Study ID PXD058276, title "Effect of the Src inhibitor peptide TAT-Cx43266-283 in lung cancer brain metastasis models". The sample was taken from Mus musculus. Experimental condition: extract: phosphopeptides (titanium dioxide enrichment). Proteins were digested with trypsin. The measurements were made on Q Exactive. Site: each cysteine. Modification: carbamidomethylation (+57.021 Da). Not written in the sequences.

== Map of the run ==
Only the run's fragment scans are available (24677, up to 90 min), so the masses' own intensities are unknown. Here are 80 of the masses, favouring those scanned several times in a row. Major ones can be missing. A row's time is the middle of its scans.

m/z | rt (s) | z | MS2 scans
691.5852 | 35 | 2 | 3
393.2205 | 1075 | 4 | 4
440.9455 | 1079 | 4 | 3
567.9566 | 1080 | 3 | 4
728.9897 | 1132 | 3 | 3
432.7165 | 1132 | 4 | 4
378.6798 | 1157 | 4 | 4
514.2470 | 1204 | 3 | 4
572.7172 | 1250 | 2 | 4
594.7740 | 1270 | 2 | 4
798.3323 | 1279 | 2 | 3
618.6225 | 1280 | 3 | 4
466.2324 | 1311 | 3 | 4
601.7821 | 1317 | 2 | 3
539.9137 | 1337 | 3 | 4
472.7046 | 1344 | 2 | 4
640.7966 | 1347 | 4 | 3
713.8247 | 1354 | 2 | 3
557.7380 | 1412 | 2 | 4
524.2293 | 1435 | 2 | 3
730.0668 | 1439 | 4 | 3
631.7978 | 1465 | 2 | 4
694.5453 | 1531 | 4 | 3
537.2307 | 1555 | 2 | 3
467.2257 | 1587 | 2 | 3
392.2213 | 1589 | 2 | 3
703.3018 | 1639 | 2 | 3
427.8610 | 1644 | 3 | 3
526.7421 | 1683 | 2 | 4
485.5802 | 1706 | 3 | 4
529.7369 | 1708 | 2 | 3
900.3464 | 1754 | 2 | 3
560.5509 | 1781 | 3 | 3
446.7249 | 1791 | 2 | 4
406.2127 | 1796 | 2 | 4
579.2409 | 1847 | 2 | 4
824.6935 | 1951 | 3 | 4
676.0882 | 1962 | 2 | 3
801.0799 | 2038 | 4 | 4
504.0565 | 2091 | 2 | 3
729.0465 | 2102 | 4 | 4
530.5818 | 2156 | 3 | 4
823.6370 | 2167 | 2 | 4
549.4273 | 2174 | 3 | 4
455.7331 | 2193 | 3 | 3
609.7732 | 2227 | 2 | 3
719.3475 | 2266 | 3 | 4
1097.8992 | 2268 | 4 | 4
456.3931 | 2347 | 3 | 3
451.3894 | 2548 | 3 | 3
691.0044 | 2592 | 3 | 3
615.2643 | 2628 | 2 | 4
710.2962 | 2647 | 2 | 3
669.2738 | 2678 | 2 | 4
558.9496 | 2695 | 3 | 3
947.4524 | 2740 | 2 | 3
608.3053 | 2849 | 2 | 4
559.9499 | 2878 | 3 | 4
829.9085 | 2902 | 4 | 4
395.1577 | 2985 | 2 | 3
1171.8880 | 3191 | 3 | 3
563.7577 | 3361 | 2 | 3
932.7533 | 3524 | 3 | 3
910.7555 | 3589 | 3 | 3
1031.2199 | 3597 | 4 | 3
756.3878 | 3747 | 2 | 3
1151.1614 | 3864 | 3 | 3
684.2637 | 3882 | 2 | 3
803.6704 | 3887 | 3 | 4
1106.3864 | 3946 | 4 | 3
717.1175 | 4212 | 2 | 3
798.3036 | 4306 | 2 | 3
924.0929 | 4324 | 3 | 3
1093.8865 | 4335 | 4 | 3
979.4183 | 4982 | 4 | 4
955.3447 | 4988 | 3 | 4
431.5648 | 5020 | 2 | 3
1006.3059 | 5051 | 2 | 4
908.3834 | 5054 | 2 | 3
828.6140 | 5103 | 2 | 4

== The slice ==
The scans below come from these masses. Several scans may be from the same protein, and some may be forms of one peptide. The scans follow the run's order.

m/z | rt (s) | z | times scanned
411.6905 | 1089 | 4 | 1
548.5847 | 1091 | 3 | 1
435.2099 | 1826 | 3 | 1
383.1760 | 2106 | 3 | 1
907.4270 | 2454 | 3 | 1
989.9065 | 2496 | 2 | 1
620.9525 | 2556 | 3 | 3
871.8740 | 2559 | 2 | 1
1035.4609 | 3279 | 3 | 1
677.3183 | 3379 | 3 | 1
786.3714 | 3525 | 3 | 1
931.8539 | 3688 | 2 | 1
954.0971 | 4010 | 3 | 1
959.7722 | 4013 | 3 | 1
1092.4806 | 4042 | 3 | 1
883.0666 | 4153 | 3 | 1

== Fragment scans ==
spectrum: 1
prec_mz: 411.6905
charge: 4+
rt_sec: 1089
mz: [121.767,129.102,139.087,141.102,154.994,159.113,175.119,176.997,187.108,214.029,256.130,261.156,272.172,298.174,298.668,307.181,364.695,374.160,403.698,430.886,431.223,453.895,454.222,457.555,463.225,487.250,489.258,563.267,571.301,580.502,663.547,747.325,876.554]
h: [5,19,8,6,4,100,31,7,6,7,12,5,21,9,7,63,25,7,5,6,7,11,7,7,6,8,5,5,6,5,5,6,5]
Best candidate: SVS(ph)PHRGDDQGRPR
Posterior probability: 85%
Alternative assignments: S(ph)VSPHRGDDQGRPR (prob. 5%)
These differ only in where the modification sits.
Protein: Regulating synaptic membrane exocytosis protein 1 (Rims1, Q99NE5)
Fragment ions (best match):
159.113: a(2)
175.119: y(1)
187.108: b(2)
256.130: b(3)-H3PO4
272.172: y(2)
298.668: y(5)-NH3 2+
307.181: y(5) 2+
364.695: y(6) 2+
430.886: y(11) 3+
431.223: y(11) 3+ 13C
563.267: int PHRGD

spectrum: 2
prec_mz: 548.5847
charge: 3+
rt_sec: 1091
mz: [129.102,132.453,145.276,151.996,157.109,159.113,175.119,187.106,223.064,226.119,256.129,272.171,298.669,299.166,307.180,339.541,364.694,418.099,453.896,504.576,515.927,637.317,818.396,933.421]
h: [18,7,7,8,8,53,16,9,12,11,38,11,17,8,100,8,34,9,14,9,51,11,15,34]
The same neutral mass as scan 1, at another charge and at about the same time. Recurring here: scan 1's b(2), y(1), y(2), y(5) 2+ and y(6) 2+.
Best candidate: SVS(ph)PHRGDDQGRPR
Posterior probability: 85%
Alternative assignments: something unlisted (prob. 15%)
Protein: Regulating synaptic membrane exocytosis protein 1 (Rims1, Q99NE5)
Fragment ions:
157.109: y(1)-H2O
159.113: a(2)
175.119: y(1)
187.106: b(2)
256.129: b(3)-H3PO4
272.171: y(2)
298.669: y(5)-NH3 2+
307.180: y(5) 2+
364.694: y(6) 2+
515.927: precursor-H3PO4 3+
637.317: y(11)-NH3 2+
818.396: b(8)-H3PO4
933.421: b(9)-H3PO4

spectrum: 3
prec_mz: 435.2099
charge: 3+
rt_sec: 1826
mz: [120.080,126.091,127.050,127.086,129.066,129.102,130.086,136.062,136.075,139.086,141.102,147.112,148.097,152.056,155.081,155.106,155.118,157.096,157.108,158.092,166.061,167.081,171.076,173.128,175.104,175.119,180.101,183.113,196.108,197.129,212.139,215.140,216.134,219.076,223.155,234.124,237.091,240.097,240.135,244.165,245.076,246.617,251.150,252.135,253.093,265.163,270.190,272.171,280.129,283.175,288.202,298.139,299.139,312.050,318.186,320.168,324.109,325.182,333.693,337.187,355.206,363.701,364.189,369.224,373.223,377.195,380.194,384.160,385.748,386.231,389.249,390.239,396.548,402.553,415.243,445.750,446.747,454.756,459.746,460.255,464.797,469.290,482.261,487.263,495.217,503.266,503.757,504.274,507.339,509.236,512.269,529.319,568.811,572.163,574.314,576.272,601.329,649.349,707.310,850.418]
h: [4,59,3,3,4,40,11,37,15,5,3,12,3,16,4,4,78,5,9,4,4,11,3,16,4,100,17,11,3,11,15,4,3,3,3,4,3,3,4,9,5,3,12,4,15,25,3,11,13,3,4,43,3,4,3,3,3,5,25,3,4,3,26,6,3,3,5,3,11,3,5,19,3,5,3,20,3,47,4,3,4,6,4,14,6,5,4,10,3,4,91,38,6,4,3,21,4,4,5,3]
Best candidate: S(ph)LDEIHPTRR
Posterior probability: 99%
Alternative assignments: -
Protein: Regulating synaptic membrane exocytosis protein 1 (Rims1, Q99NE5)
Fragment ions:
157.108: y(1)-H2O
158.092: y(1)-NH3
175.119: y(1)
183.113: b(2)-H3PO4
223.155: int IH-CO
245.076: int DE
251.150: int IH
253.093: a(2)
265.163: y(4) 2+
298.139: b(3)-H3PO4
325.182: y(5)-NH3 2+
333.693: y(5) 2+
355.206: int PTR
380.194: int EIH
390.239: y(6) 2+
402.553: precursor-H3PO4 3+
415.243: y(3)-NH3
445.750: y(7)-H2O 2+
454.756: y(7) 2+
495.217: int DEIH
503.266: y(8)-H2O 2+
503.757: y(8)-NH3 2+
512.269: y(8) 2+
529.319: y(4)
568.811: y(9) 2+
649.349: y(5)-NH3

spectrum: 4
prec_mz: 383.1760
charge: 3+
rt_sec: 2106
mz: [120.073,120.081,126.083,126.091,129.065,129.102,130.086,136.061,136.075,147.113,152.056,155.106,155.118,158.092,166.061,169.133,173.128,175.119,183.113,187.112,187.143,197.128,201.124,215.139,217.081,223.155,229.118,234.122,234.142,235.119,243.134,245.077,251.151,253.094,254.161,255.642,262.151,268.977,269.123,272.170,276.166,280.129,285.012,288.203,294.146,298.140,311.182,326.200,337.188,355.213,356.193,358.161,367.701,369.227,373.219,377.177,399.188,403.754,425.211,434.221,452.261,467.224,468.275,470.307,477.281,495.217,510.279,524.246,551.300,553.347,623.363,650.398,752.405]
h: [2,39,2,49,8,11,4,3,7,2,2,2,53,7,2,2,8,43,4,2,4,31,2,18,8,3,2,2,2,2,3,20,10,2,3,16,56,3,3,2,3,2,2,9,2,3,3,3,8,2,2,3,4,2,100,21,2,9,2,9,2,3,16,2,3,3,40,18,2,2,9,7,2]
Relative to scan 3, this peptide measures about 156.10 Da lighter. Recurring here: that scan's y(1). Shifted by that mass, divided by the ion's charge: scan 3's y(4) to 373.219 (y(3) here), y(4) 2+ to 187.112 (y(3) 2+ here), y(5) 2+ to 255.642 (y(4) 2+ here), y(8) 2+ to 434.221 (y(7) 2+ here).
Best candidate: S(ph)LDEIHPTR
Posterior probability: 99%
Alternative assignments: -
Protein: Regulating synaptic membrane exocytosis protein 1 (Rims1, Q99NE5)
Fragment ions:
158.092: y(1)-NH3
175.119: y(1)
183.113: b(2)-H3PO4
187.112: y(3) 2+
253.094: a(2)
255.642: y(4) 2+
276.166: y(2)
298.140: b(3)-H3PO4
355.213: y(3)-H2O
356.193: y(3)-NH3
358.161: int LDE
367.701: y(6)-H2O 2+
373.219: y(3)
377.177: precursor-H2O 3+
425.211: y(7)-H2O 2+
434.221: y(7) 2+
495.217: int DEIH
510.279: y(4)
623.363: y(5)
752.405: y(6)

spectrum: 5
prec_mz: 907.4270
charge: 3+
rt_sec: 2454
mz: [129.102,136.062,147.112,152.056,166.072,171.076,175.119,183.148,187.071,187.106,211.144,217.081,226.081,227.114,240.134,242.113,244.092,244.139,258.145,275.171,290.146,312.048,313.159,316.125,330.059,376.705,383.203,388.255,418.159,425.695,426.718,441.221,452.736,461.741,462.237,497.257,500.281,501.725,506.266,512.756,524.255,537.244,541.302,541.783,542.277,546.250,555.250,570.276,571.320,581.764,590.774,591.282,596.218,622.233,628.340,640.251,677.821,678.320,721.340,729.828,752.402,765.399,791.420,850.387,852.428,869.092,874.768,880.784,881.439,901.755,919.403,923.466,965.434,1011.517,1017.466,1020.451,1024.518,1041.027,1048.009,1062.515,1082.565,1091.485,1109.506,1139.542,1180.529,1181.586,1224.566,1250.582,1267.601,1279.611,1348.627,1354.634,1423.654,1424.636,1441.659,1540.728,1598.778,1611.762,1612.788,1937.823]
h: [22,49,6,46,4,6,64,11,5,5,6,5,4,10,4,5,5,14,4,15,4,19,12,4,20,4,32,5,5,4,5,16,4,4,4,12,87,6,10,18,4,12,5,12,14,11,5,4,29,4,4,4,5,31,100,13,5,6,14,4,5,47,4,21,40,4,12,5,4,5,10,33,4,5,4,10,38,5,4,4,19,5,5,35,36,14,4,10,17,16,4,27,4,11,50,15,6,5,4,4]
Best candidate: SRS(ph)QTPLSTAAVSSQDTASHGAPLDR
Posterior probability: 98%
Alternative assignments: -
Protein: Regulating synaptic membrane exocytosis protein 1 (Rims1, Q99NE5)
Fragment ions:
175.119: y(1)
183.148: int PL-CO
187.106: int VS
211.144: int PL
217.081: int DT
227.114: b(2)-NH3
240.134: int AVS-H2O
244.092: int QD
244.139: b(2)
258.145: int AVS
290.146: y(2)
313.159: b(3)-H3PO4
376.705: b(7)-H3PO4 2+
383.203: y(7) 2+
418.159: int SSQD
425.695: b(7) 2+
426.718: y(8) 2+
441.221: b(4)-H3PO4
462.237: y(9) 2+
500.281: y(4)
506.266: b(10)-H3PO4 2+
512.756: y(10) 2+
541.783: b(11)-H3PO4 2+
546.250: b(10)-H2O 2+
555.250: b(10) 2+
570.276: y(11) 2+
571.320: y(5)
581.764: b(11)-H2O 2+
590.774: b(11) 2+
622.233: b(5)-H2O
628.340: y(6)
640.251: b(5)
677.821: y(13) 2+
678.320: y(13) 2+ 13C
721.340: y(14) 2+
752.402: b(7)-H3PO4
765.399: y(7)
850.387: b(7)
852.428: y(8)
874.768: precursor-H3PO4 3+
901.755: precursor-NH3 3+
919.403: b(8)-H2O
923.466: y(9)
1011.517: b(10)-H3PO4
1020.451: b(9)-H2O
1024.518: y(10)
1041.027: y(21) 2+
1082.565: b(11)-H3PO4
1091.485: b(10)-H2O
1109.506: b(10)
1139.542: y(11)
1180.529: b(11)
1250.582: y(12)-NH3
1267.601: y(12)
1279.611: b(12)
1348.627: b(13)-H2O
1354.634: y(13)
1423.654: y(14)-H2O
1424.636: y(14)-NH3
1441.659: y(14)
1540.728: y(15)
1598.778: b(16)-H3PO4
1611.762: y(16)

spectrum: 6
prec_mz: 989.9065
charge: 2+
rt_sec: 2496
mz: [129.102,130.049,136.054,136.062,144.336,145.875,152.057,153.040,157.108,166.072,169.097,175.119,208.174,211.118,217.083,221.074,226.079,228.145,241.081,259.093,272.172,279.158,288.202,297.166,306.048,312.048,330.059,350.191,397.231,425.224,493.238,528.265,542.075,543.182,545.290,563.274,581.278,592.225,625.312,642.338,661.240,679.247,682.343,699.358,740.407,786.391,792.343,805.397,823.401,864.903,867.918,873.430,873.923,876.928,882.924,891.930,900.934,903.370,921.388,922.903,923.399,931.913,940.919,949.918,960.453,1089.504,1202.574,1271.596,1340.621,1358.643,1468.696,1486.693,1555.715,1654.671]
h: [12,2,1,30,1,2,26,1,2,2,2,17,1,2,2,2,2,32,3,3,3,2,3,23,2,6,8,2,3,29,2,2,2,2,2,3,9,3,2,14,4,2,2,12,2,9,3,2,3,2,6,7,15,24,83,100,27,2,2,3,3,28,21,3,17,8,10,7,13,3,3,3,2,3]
Best candidate: RAS(ph)QSS(ph)LESSSGPPCIR
Posterior probability: 65%
Alternative assignments: RAS(ph)QS(ph)SLESSSGPPCIR (prob. 35%)
These differ only in where the modification sits.
Protein: Regulating synaptic membrane exocytosis protein 1 (Rims1, Q99NE5)
Fragment ions (best match):
157.108: y(1)-H2O
175.119: y(1)
211.118: b(2)-NH3
228.145: b(2)
288.202: y(2)
297.166: b(3)-H3PO4
425.224: b(4)-H3PO4
545.290: y(4)
592.225: b(5)-H2O
625.312: y(5)-NH3
642.338: y(5)
679.247: b(6)-H3PO4
699.358: y(6)
786.391: y(7)
792.343: b(7)-H3PO4
873.430: y(8)
921.388: b(8)-H3PO4
940.919: precursor-H3PO4 2+
960.453: y(9)
1089.504: y(10)
1202.574: y(11)
1271.596: y(12)-H3PO4
1358.643: y(13)-H3PO4
1486.693: y(14)-H3PO4

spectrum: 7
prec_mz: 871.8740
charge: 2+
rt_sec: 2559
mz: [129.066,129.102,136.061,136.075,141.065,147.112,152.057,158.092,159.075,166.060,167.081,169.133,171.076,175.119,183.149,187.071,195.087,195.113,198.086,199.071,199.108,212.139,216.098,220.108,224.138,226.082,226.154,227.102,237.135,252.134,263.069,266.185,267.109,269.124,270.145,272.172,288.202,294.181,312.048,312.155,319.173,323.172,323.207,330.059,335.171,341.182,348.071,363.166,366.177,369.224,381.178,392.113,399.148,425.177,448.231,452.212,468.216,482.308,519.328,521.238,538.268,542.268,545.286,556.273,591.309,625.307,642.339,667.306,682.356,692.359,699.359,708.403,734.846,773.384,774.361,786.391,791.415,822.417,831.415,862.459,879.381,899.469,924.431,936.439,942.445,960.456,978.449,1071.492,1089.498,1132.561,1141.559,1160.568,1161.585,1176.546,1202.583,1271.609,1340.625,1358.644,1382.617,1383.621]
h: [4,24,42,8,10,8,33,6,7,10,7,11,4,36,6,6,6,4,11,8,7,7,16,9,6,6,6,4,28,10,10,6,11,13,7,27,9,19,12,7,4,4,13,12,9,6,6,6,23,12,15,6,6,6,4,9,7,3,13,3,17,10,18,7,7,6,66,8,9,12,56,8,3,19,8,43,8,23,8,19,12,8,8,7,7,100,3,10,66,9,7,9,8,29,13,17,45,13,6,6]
Best candidate: ASQSS(ph)LESSSGPPCIR
Posterior probability: 80%
Alternative assignments: ASQS(ph)SLESSSGPPCIR (prob. 15%)
These differ only in where the modification sits.
Protein: Regulating synaptic membrane exocytosis protein 1 (Rims1, Q99NE5)
Fragment ions (best match):
141.065: b(2)-H2O
158.092: y(1)-NH3
159.075: b(2)
175.119: y(1)
252.134: int GPP
269.124: b(3)-H2O
288.202: y(2)
448.231: y(3)
545.286: y(4)
556.273: b(6)-H3PO4
625.307: y(5)-NH3
642.339: y(5)
699.359: y(6)
786.391: y(7)
942.445: y(9)-H2O
960.456: y(9)
1071.492: y(10)-H2O
1089.498: y(10)
1202.583: y(11)
1271.609: y(12)-H3PO4
1358.644: y(13)-H3PO4

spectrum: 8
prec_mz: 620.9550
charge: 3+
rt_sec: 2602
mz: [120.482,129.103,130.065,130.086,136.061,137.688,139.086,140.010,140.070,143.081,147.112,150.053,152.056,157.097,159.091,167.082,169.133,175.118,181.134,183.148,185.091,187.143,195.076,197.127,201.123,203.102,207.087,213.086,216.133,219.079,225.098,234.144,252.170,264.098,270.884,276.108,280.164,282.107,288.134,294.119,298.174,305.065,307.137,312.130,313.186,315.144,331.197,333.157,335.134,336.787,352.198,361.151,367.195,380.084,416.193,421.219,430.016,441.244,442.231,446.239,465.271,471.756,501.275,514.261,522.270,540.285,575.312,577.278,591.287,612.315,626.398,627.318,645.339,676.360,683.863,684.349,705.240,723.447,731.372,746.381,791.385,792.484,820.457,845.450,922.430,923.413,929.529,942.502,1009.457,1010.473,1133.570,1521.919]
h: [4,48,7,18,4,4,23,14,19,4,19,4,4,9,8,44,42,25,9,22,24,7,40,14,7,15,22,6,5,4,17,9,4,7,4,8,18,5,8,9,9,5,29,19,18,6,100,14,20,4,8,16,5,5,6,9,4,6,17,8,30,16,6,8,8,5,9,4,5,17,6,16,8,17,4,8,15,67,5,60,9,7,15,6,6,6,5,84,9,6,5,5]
Best candidate: ETS(ph)PISSHPVTWQPSK
Posterior probability: 85%
Alternative assignments: ET(ph)SPISSHPVTWQPSK (prob. 15%)
These differ only in where the modification sits.
Protein: Regulating synaptic membrane exocytosis protein 1 (Rims1, Q99NE5)
Fragment ions (best match):
129.103: y(1)-H2O
130.086: y(1)-NH3
147.112: y(1)
157.097: y(3)-H2O 2+
159.091: imm W
203.102: a(2)
213.086: b(2)-H2O
216.133: y(2)-H2O
234.144: y(2)
280.164: int PIS-H2O
294.119: int SSH-H2O
298.174: int PIS
312.130: int SSH
313.186: y(3)-H2O
331.197: y(3)
380.084: b(3)-H2O
416.193: int TWQ
421.219: int SHPV
441.244: y(4)-H2O
442.231: y(4)-NH3
471.756: y(8) 2+
540.285: y(9) 2+
612.315: int PVTWQ
627.318: y(11) 2+
645.339: y(5)
683.863: y(12) 2+
746.381: y(6)
845.450: y(7)
942.502: y(8)

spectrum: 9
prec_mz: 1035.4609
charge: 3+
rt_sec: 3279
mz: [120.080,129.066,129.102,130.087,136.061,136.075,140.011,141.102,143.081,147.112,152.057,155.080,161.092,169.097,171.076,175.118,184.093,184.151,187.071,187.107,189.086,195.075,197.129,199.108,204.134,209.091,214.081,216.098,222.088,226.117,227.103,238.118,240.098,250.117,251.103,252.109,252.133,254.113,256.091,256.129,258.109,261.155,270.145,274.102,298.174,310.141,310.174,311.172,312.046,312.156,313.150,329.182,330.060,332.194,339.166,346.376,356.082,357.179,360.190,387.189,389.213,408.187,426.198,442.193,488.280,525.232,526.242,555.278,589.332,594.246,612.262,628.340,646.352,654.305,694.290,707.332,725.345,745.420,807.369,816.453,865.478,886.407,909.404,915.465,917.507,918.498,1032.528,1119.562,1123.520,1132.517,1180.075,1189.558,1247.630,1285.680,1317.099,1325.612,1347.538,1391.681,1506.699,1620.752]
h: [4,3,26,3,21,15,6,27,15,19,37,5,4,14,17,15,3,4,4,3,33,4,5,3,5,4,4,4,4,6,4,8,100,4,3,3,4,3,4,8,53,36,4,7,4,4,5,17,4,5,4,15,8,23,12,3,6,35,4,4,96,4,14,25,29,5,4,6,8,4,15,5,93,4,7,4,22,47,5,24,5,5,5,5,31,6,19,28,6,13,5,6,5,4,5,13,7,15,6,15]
Best candidate: STS(ph)VSGEIYTLEHNDGSQSDTAVGTVGAGGK
Posterior probability: 80%
Alternative assignments: S(ph)TSVSGEIYTLEHNDGSQSDTAVGTVGAGGK (prob. 10%); ST(ph)SVSGEIYTLEHNDGSQSDTAVGTVGAGGK (prob. 5%)
These differ only in where the modification sits.
Protein: Regulating synaptic membrane exocytosis protein 1 (Rims1, Q99NE5)
Fragment ions (best match):
129.066: int GA
129.102: y(1)-H2O
130.087: y(1)-NH3
136.075: imm Y
147.112: y(1)
161.092: a(2)
171.076: b(2)-H2O
187.071: int GE
187.107: y(2)-NH3
189.086: b(2)
204.134: y(2)
216.098: int SQ
252.109: int HN
256.091: int SGE-H2O
258.109: b(3)-H3PO4
261.155: y(3)
274.102: int SGE
329.182: int TAVG
332.194: y(4)
356.082: b(3)
357.179: b(4)-H3PO4
387.189: int SGEI
389.213: y(5)
488.280: y(6)
589.332: y(7)
628.340: y(8)-H2O
646.352: y(8)
745.420: y(9)
816.453: y(10)
917.507: y(11)
1032.528: y(12)
1119.562: y(13)
1123.520: y(23)-H2O 2+
1132.517: y(23) 2+
1180.075: y(24)-H2O 2+
1247.630: y(14)
1317.099: y(27)-NH3 2+
1325.612: y(27) 2+
1391.681: y(16)
1506.699: y(17)
1620.752: y(18)

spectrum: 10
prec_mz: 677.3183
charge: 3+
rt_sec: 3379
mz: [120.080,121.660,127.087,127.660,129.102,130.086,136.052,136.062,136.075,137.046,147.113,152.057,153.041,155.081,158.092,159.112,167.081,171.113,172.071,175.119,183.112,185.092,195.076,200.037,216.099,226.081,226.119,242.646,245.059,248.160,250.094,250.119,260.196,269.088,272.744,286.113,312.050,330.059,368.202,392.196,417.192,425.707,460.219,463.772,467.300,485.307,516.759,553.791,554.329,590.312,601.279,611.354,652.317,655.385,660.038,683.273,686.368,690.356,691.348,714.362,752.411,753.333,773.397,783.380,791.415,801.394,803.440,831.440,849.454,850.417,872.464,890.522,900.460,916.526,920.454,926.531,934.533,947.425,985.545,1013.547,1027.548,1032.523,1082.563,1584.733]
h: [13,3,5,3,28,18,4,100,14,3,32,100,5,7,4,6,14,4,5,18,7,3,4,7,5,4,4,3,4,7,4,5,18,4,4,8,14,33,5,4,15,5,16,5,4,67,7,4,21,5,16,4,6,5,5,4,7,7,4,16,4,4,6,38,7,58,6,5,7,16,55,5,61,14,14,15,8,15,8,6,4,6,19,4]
Best candidate: MERPSISVIS(ph)PTS(ph)PGALK
Posterior probability: 98%
Alternative assignments: -
Protein: Regulating synaptic membrane exocytosis protein 1 (Rims1, Q99NE5)
Fragment ions:
129.102: y(1)-H2O
130.086: y(1)-NH3
147.113: y(1)
226.119: int PGA
260.196: y(2)
392.196: b(7)-H2O 2+
417.192: b(3)
425.707: y(8) 2+
460.219: y(9)-H3PO4 2+
485.307: y(5)
516.759: y(10)-H3PO4 2+
554.329: y(6)-H3PO4
590.312: b(11)-H3PO4 2+
601.279: b(5)
652.317: y(6)
655.385: y(7)-H3PO4
686.368: a(6)
714.362: b(6)
773.397: a(7)
783.380: b(7)-H2O
801.394: b(7)
850.417: y(8)
872.464: a(8)
900.460: b(8)
985.545: a(9)
1013.547: b(9)
1032.523: y(10)-H3PO4
1082.563: b(10)-H3PO4

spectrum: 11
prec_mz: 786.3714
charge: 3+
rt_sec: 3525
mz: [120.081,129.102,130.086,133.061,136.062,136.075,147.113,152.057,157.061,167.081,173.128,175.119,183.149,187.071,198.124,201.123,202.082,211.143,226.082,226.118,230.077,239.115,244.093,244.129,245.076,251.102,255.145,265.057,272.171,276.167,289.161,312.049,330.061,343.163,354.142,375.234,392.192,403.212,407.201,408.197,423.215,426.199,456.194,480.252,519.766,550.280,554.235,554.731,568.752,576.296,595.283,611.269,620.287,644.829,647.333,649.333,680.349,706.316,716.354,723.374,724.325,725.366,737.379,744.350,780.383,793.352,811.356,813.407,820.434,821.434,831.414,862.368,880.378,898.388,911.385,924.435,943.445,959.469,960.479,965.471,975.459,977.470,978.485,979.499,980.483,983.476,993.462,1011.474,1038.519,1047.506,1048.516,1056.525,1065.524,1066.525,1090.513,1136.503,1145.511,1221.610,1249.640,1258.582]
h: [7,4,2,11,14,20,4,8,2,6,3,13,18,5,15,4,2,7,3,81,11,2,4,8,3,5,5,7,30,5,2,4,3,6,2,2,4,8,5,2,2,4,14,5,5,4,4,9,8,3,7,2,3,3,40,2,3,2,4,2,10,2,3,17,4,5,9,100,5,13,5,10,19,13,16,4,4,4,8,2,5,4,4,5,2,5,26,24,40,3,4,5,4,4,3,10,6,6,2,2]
Best candidate: LQTHDESSLPLPQPS(ph)PFMPR
Posterior probability: 99%
Alternative assignments: -
Protein: Regulating synaptic membrane exocytosis protein 1 (Rims1, Q99NE5)
Fragment ions:
120.081: imm F
173.128: int SL-CO
175.119: y(1)
183.149: int LP-CO
198.124: int PQ-CO
201.123: int SL
211.143: int LP
226.118: int PQ
239.115: int TH
245.076: int DE
255.145: y(2)-NH3
265.057: int PS(ph)
272.171: y(2)
354.142: int THD
403.212: y(3)
456.194: y(7) 2+
480.252: b(4)
519.766: y(9)-H3PO4 2+
550.280: y(4)
568.752: y(9) 2+
595.283: b(5)
647.333: y(5)
706.316: b(6)-H2O
716.354: y(6)-H3PO4
724.325: b(6)
793.352: b(7)-H2O
811.356: b(7)
813.407: y(7)-H3PO4
880.378: b(8)-H2O
898.388: b(8)
911.385: y(7)
983.476: a(9)
993.462: b(9)-H2O
1011.474: b(9)
1038.519: y(9)-H3PO4
1090.513: b(10)-H2O
1136.503: y(9)
1221.610: b(11)

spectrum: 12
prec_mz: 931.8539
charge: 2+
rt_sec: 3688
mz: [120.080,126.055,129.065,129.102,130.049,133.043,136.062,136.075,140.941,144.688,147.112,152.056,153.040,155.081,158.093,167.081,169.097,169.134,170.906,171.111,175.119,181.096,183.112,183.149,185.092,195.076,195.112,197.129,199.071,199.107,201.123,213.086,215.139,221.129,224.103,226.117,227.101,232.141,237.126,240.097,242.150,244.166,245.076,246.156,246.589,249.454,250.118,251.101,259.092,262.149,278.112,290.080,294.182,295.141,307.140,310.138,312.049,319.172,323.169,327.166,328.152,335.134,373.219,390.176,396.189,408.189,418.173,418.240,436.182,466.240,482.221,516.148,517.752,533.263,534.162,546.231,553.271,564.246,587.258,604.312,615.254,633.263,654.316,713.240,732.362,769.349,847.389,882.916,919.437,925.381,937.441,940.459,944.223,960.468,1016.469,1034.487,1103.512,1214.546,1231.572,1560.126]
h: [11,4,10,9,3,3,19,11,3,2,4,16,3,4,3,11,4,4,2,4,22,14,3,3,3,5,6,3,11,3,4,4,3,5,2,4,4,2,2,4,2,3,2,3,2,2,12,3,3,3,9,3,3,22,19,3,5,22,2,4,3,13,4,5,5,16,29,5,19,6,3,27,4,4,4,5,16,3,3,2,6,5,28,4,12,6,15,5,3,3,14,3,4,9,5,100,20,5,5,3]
Best candidate: (pyro)-QGS(ph)PTQS(ph)PPADTSFGSR
Posterior probability: 95%
Alternative assignments: -
Protein: Regulating synaptic membrane exocytosis protein 1 (Rims1, Q99NE5)
Fragment ions:
120.080: imm F
158.093: y(1)-NH3
169.097: int PA
171.111: int PT-CO
175.119: y(1)
181.096: int PT-H2O
195.112: int PP
199.107: int PT
262.149: y(2)
319.172: y(3)
327.166: int PTQ
335.134: b(4)-H3PO4
436.182: b(5)-H3PO4
466.240: y(4)
482.221: int PPADT
516.148: b(5)-H2O
517.752: y(10) 2+
534.162: b(5)
553.271: y(5)
564.246: b(6)-H3PO4
654.316: y(6)
769.349: y(7)
919.437: y(9)-H2O
937.441: y(9)
1016.469: y(10)-H2O
1034.487: y(10)
1103.512: y(11)-H3PO4
1231.572: y(12)-H3PO4

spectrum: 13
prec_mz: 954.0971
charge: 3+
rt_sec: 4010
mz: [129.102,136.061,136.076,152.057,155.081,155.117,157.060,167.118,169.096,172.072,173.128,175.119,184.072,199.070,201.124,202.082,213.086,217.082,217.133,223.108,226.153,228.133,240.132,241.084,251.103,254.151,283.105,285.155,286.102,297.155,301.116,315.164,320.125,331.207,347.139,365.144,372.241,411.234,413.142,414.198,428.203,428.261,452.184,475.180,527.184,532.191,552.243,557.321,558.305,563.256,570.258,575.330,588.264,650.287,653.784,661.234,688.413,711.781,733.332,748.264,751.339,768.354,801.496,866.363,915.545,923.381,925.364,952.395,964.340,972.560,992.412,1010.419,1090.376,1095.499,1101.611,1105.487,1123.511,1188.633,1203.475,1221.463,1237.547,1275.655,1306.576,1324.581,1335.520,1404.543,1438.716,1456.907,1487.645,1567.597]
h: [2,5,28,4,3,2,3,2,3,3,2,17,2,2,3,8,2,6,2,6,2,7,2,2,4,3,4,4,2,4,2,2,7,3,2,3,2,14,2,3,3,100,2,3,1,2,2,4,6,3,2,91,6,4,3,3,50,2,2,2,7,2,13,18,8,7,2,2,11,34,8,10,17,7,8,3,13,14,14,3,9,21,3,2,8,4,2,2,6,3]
Best candidate: (pyro)-QPS(ph)RESTDGSINSYSSEGNLIFPGVR
Posterior probability: 98%
Alternative assignments: -
Protein: Regulating synaptic membrane exocytosis protein 1 (Rims1, Q99NE5)
Fragment ions:
136.076: imm Y
155.081: int PG
172.072: int GN
173.128: int SI-CO
175.119: y(1)
184.072: int NS-H2O
199.070: int ES-H2O
201.124: int SI
202.082: int NS
217.082: int ES
223.108: int SY-CO
228.133: int IN
251.103: int SY
254.151: int PGV
283.105: int EGN-H2O
285.155: int GNL
297.155: int SIN-H2O
301.116: int EGN
315.164: int SIN
331.207: y(3)
365.144: int NSY
411.234: y(4)-NH3
414.198: int EGNL
428.261: y(4)
532.191: b(4)
558.305: y(5)-NH3
563.256: b(5)-H3PO4
575.330: y(5)
650.287: b(6)-H3PO4
661.234: b(5)
688.413: y(6)
711.781: b(13) 2+
748.264: b(6)
751.339: b(7)-H3PO4
801.496: y(7)
866.363: b(8)-H3PO4
915.545: y(8)
923.381: b(9)-H3PO4
964.340: b(8)
972.560: y(9)
1010.419: b(10)-H3PO4
1090.376: b(10)-H2O
1101.611: y(10)
1123.511: b(11)-H3PO4
1188.633: y(11)
1203.475: b(11)-H2O
1221.463: b(11)
1237.547: b(12)-H3PO4
1275.655: y(12)
1324.581: b(13)-H3PO4
1335.520: b(12)
1404.543: b(13)-H2O
1438.716: y(13)
1487.645: b(14)-H3PO4
1567.597: b(14)-H2O

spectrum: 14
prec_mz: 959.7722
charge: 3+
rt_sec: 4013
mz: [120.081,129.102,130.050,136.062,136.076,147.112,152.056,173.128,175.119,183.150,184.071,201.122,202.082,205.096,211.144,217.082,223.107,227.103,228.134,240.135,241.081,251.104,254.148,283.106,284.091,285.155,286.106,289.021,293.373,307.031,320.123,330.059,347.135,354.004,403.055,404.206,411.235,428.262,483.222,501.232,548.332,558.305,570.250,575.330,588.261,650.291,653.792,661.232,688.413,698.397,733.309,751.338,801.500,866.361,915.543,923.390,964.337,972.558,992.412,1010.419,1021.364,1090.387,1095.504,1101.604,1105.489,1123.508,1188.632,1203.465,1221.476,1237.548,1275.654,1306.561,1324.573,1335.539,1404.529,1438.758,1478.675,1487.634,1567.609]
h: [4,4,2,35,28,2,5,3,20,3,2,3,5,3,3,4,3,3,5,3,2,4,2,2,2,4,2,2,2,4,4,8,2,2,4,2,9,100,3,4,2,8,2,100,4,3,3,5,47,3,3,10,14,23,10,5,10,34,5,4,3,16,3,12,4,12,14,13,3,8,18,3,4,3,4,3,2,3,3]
Against scan 13, this peptide measures about 17.03 Da heavier. The peaks in common include that scan's y(5), y(6), y(7), y(8), y(9), y(10), y(11) and y(12).
Best candidate: QPS(ph)RESTDGSINSYSSEGNLIFPGVR
Posterior probability: 55%
Alternative assignments: QPSRES(ph)TDGSINSYSSEGNLIFPGVR (prob. 25%); QPSREST(ph)DGSINSYSSEGNLIFPGVR (prob. 5%)
These differ only in where the modification sits.
Protein: Regulating synaptic membrane exocytosis protein 1 (Rims1, Q99NE5)
Fragment ions (best match):
120.081: imm F
136.076: imm Y
173.128: int SI-CO
175.119: y(1)
184.071: int NS-H2O
201.122: int SI
202.082: int NS
217.082: int ES
223.107: int SY-CO
228.134: int IN
251.104: int SY
254.148: int PGV
285.155: int GNL
411.235: y(4)-NH3
428.262: y(4)
558.305: y(5)-NH3
575.330: y(5)
661.232: b(5)-NH3
688.413: y(6)
801.500: y(7)
915.543: y(8)
964.337: b(8)-NH3
972.558: y(9)
1021.364: b(9)-NH3
1101.604: y(10)
1188.632: y(11)
1221.476: b(11)-NH3
1275.654: y(12)
1335.539: b(12)-NH3

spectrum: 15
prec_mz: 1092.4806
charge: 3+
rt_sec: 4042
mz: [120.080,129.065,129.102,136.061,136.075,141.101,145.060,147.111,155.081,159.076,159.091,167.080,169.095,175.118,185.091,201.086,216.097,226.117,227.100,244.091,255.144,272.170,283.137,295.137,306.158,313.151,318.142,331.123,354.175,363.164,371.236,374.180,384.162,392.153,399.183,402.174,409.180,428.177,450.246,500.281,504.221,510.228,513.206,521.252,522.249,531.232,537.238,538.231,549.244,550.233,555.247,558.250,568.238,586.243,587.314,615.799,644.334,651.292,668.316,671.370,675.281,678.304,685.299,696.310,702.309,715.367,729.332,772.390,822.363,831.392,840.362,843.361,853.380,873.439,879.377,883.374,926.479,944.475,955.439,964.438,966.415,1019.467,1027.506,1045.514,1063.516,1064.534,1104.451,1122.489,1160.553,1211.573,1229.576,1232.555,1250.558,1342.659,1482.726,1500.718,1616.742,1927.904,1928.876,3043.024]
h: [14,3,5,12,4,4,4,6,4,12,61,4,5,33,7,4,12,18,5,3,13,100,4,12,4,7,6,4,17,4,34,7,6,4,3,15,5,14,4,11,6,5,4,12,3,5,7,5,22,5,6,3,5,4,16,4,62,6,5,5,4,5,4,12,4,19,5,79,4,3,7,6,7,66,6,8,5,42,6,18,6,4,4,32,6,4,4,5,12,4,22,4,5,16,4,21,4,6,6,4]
Best candidate: SGAWFFGSGPQQPSQDGTLS(ph)DTATGAGSEVPR
Posterior probability: 99%
Alternative assignments: -
Protein: Regulating synaptic membrane exocytosis protein 1 (Rims1, Q99NE5)
Fragment ions:
120.080: imm F
129.065: int GA
145.060: b(2)
155.081: int GP
159.076: int GT
159.091: imm W
167.080: int PS-H2O
175.118: y(1)
185.091: int PS
216.097: b(3)
226.117: int PQ
244.091: int QD
255.144: y(2)-NH3
272.170: y(2)
283.137: int GPQ
295.137: int QPS-H2O
313.151: int QPS
331.123: int SQD
354.175: int PQQ
371.236: y(3)
374.180: a(4)
384.162: b(4)-H2O
402.174: b(4)
428.177: int PSQD
500.281: y(4)
531.232: b(5)-H2O
549.244: b(5)
586.243: int PSQDGT
587.314: y(5)
644.334: y(6)
668.316: a(6)
678.304: b(6)-H2O
696.310: b(6)
715.367: y(7)
772.390: y(8)
822.363: b(8)-H2O
840.362: b(8)
873.439: y(9)
879.377: b(9)-H2O
944.475: y(10)
964.438: y(20)-H3PO4 2+
1027.506: y(11)-H2O
1045.514: y(11)
1122.489: b(11)
1160.553: y(12)
1229.576: y(13)-H3PO4
1232.555: b(12)-H2O
1250.558: b(12)
1342.659: y(14)-H3PO4
1500.718: y(16)-H3PO4
1927.904: y(20)-H3PO4

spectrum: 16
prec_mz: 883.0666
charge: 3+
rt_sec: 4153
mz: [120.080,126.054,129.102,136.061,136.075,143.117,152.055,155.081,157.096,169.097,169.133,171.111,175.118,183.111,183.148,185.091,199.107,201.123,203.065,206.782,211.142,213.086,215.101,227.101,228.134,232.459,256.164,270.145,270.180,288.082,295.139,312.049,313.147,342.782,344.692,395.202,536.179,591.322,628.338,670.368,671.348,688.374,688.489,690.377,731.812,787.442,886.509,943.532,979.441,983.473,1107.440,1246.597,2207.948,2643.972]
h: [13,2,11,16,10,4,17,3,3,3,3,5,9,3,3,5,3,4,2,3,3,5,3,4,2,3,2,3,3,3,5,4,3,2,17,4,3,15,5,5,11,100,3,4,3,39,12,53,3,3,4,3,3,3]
Best candidate: ISDS(ph)DISDYEVDDGIGVVPPVGYR
Posterior probability: 45%
Alternative assignments: ISDSDIS(ph)DYEVDDGIGVVPPVGYR (prob. 40%); something unlisted (prob. 15%)
These differ only in where the modification sits.
Protein: Regulating synaptic membrane exocytosis protein 1 (Rims1, Q99NE5)
Fragment ions (best match):
129.102: int GV-CO
136.075: imm Y
143.117: int GI-CO
157.096: int GV
171.111: int GI
175.118: y(1)
183.111: b(2)-H2O
201.123: b(2)
203.065: int SD
215.101: int VD
228.134: int GIG
256.164: int GVV
270.180: int IGV
288.082: int DDG
344.692: y(6) 2+
395.202: y(3)
591.322: y(5)
671.348: y(6)-NH3
688.374: y(6)
787.442: y(7)
886.509: y(8)
943.532: y(9)
1107.440: b(10)-H3PO4

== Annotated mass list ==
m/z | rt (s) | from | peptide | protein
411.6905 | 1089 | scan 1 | SVS(ph)PHRGDDQGRPR (site uncertain) | Rims1
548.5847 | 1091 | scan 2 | SVS(ph)PHRGDDQGRPR | Rims1
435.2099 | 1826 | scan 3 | S(ph)LDEIHPTRR | Rims1
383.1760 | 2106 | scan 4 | S(ph)LDEIHPTR | Rims1
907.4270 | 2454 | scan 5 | SRS(ph)QTPLSTAAVSSQDTASHGAPLDR | Rims1
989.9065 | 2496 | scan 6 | RAS(ph)QSS(ph)LESSSGPPCIR (site uncertain) | Rims1
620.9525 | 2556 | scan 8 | ETS(ph)PISSHPVTWQPSK (site uncertain) | Rims1
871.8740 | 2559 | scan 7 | ASQSS(ph)LESSSGPPCIR (site uncertain) | Rims1
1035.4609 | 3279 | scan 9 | STS(ph)VSGEIYTLEHNDGSQSDTAVGTVGAGGK (site uncertain) | Rims1
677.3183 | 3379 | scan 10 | MERPSISVIS(ph)PTS(ph)PGALK | Rims1
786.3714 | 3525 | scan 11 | LQTHDESSLPLPQPS(ph)PFMPR | Rims1
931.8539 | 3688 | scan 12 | (pyro)-QGS(ph)PTQS(ph)PPADTSFGSR | Rims1
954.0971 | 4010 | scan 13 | (pyro)-QPS(ph)RESTDGSINSYSSEGNLIFPGVR | Rims1
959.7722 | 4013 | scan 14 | QPS(ph)RESTDGSINSYSSEGNLIFPGVR (site uncertain) | Rims1
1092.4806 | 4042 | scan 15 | SGAWFFGSGPQQPSQDGTLS(ph)DTATGAGSEVPR | Rims1
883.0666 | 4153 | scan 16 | ISDS(ph)DISDYEVDDGIGVVPPVGYR (site uncertain) | Rims1

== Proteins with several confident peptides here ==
- Scans 1, 2, 3, 4, 5, 6, 7, 8, 9, 10, 11, 12, 13, 14, 15 and 16: 14 peptides of Regulating synaptic membrane exocytosis protein 1 (Rims1, Q99NE5). These scans cover residues 198-229, 239-264, 411-426, 554-571, 702-721, 739-762, 788-801, 812-821, 1021-1037, 1169-1199, 1255-1280 and 1446-1462 of its 1463 residues.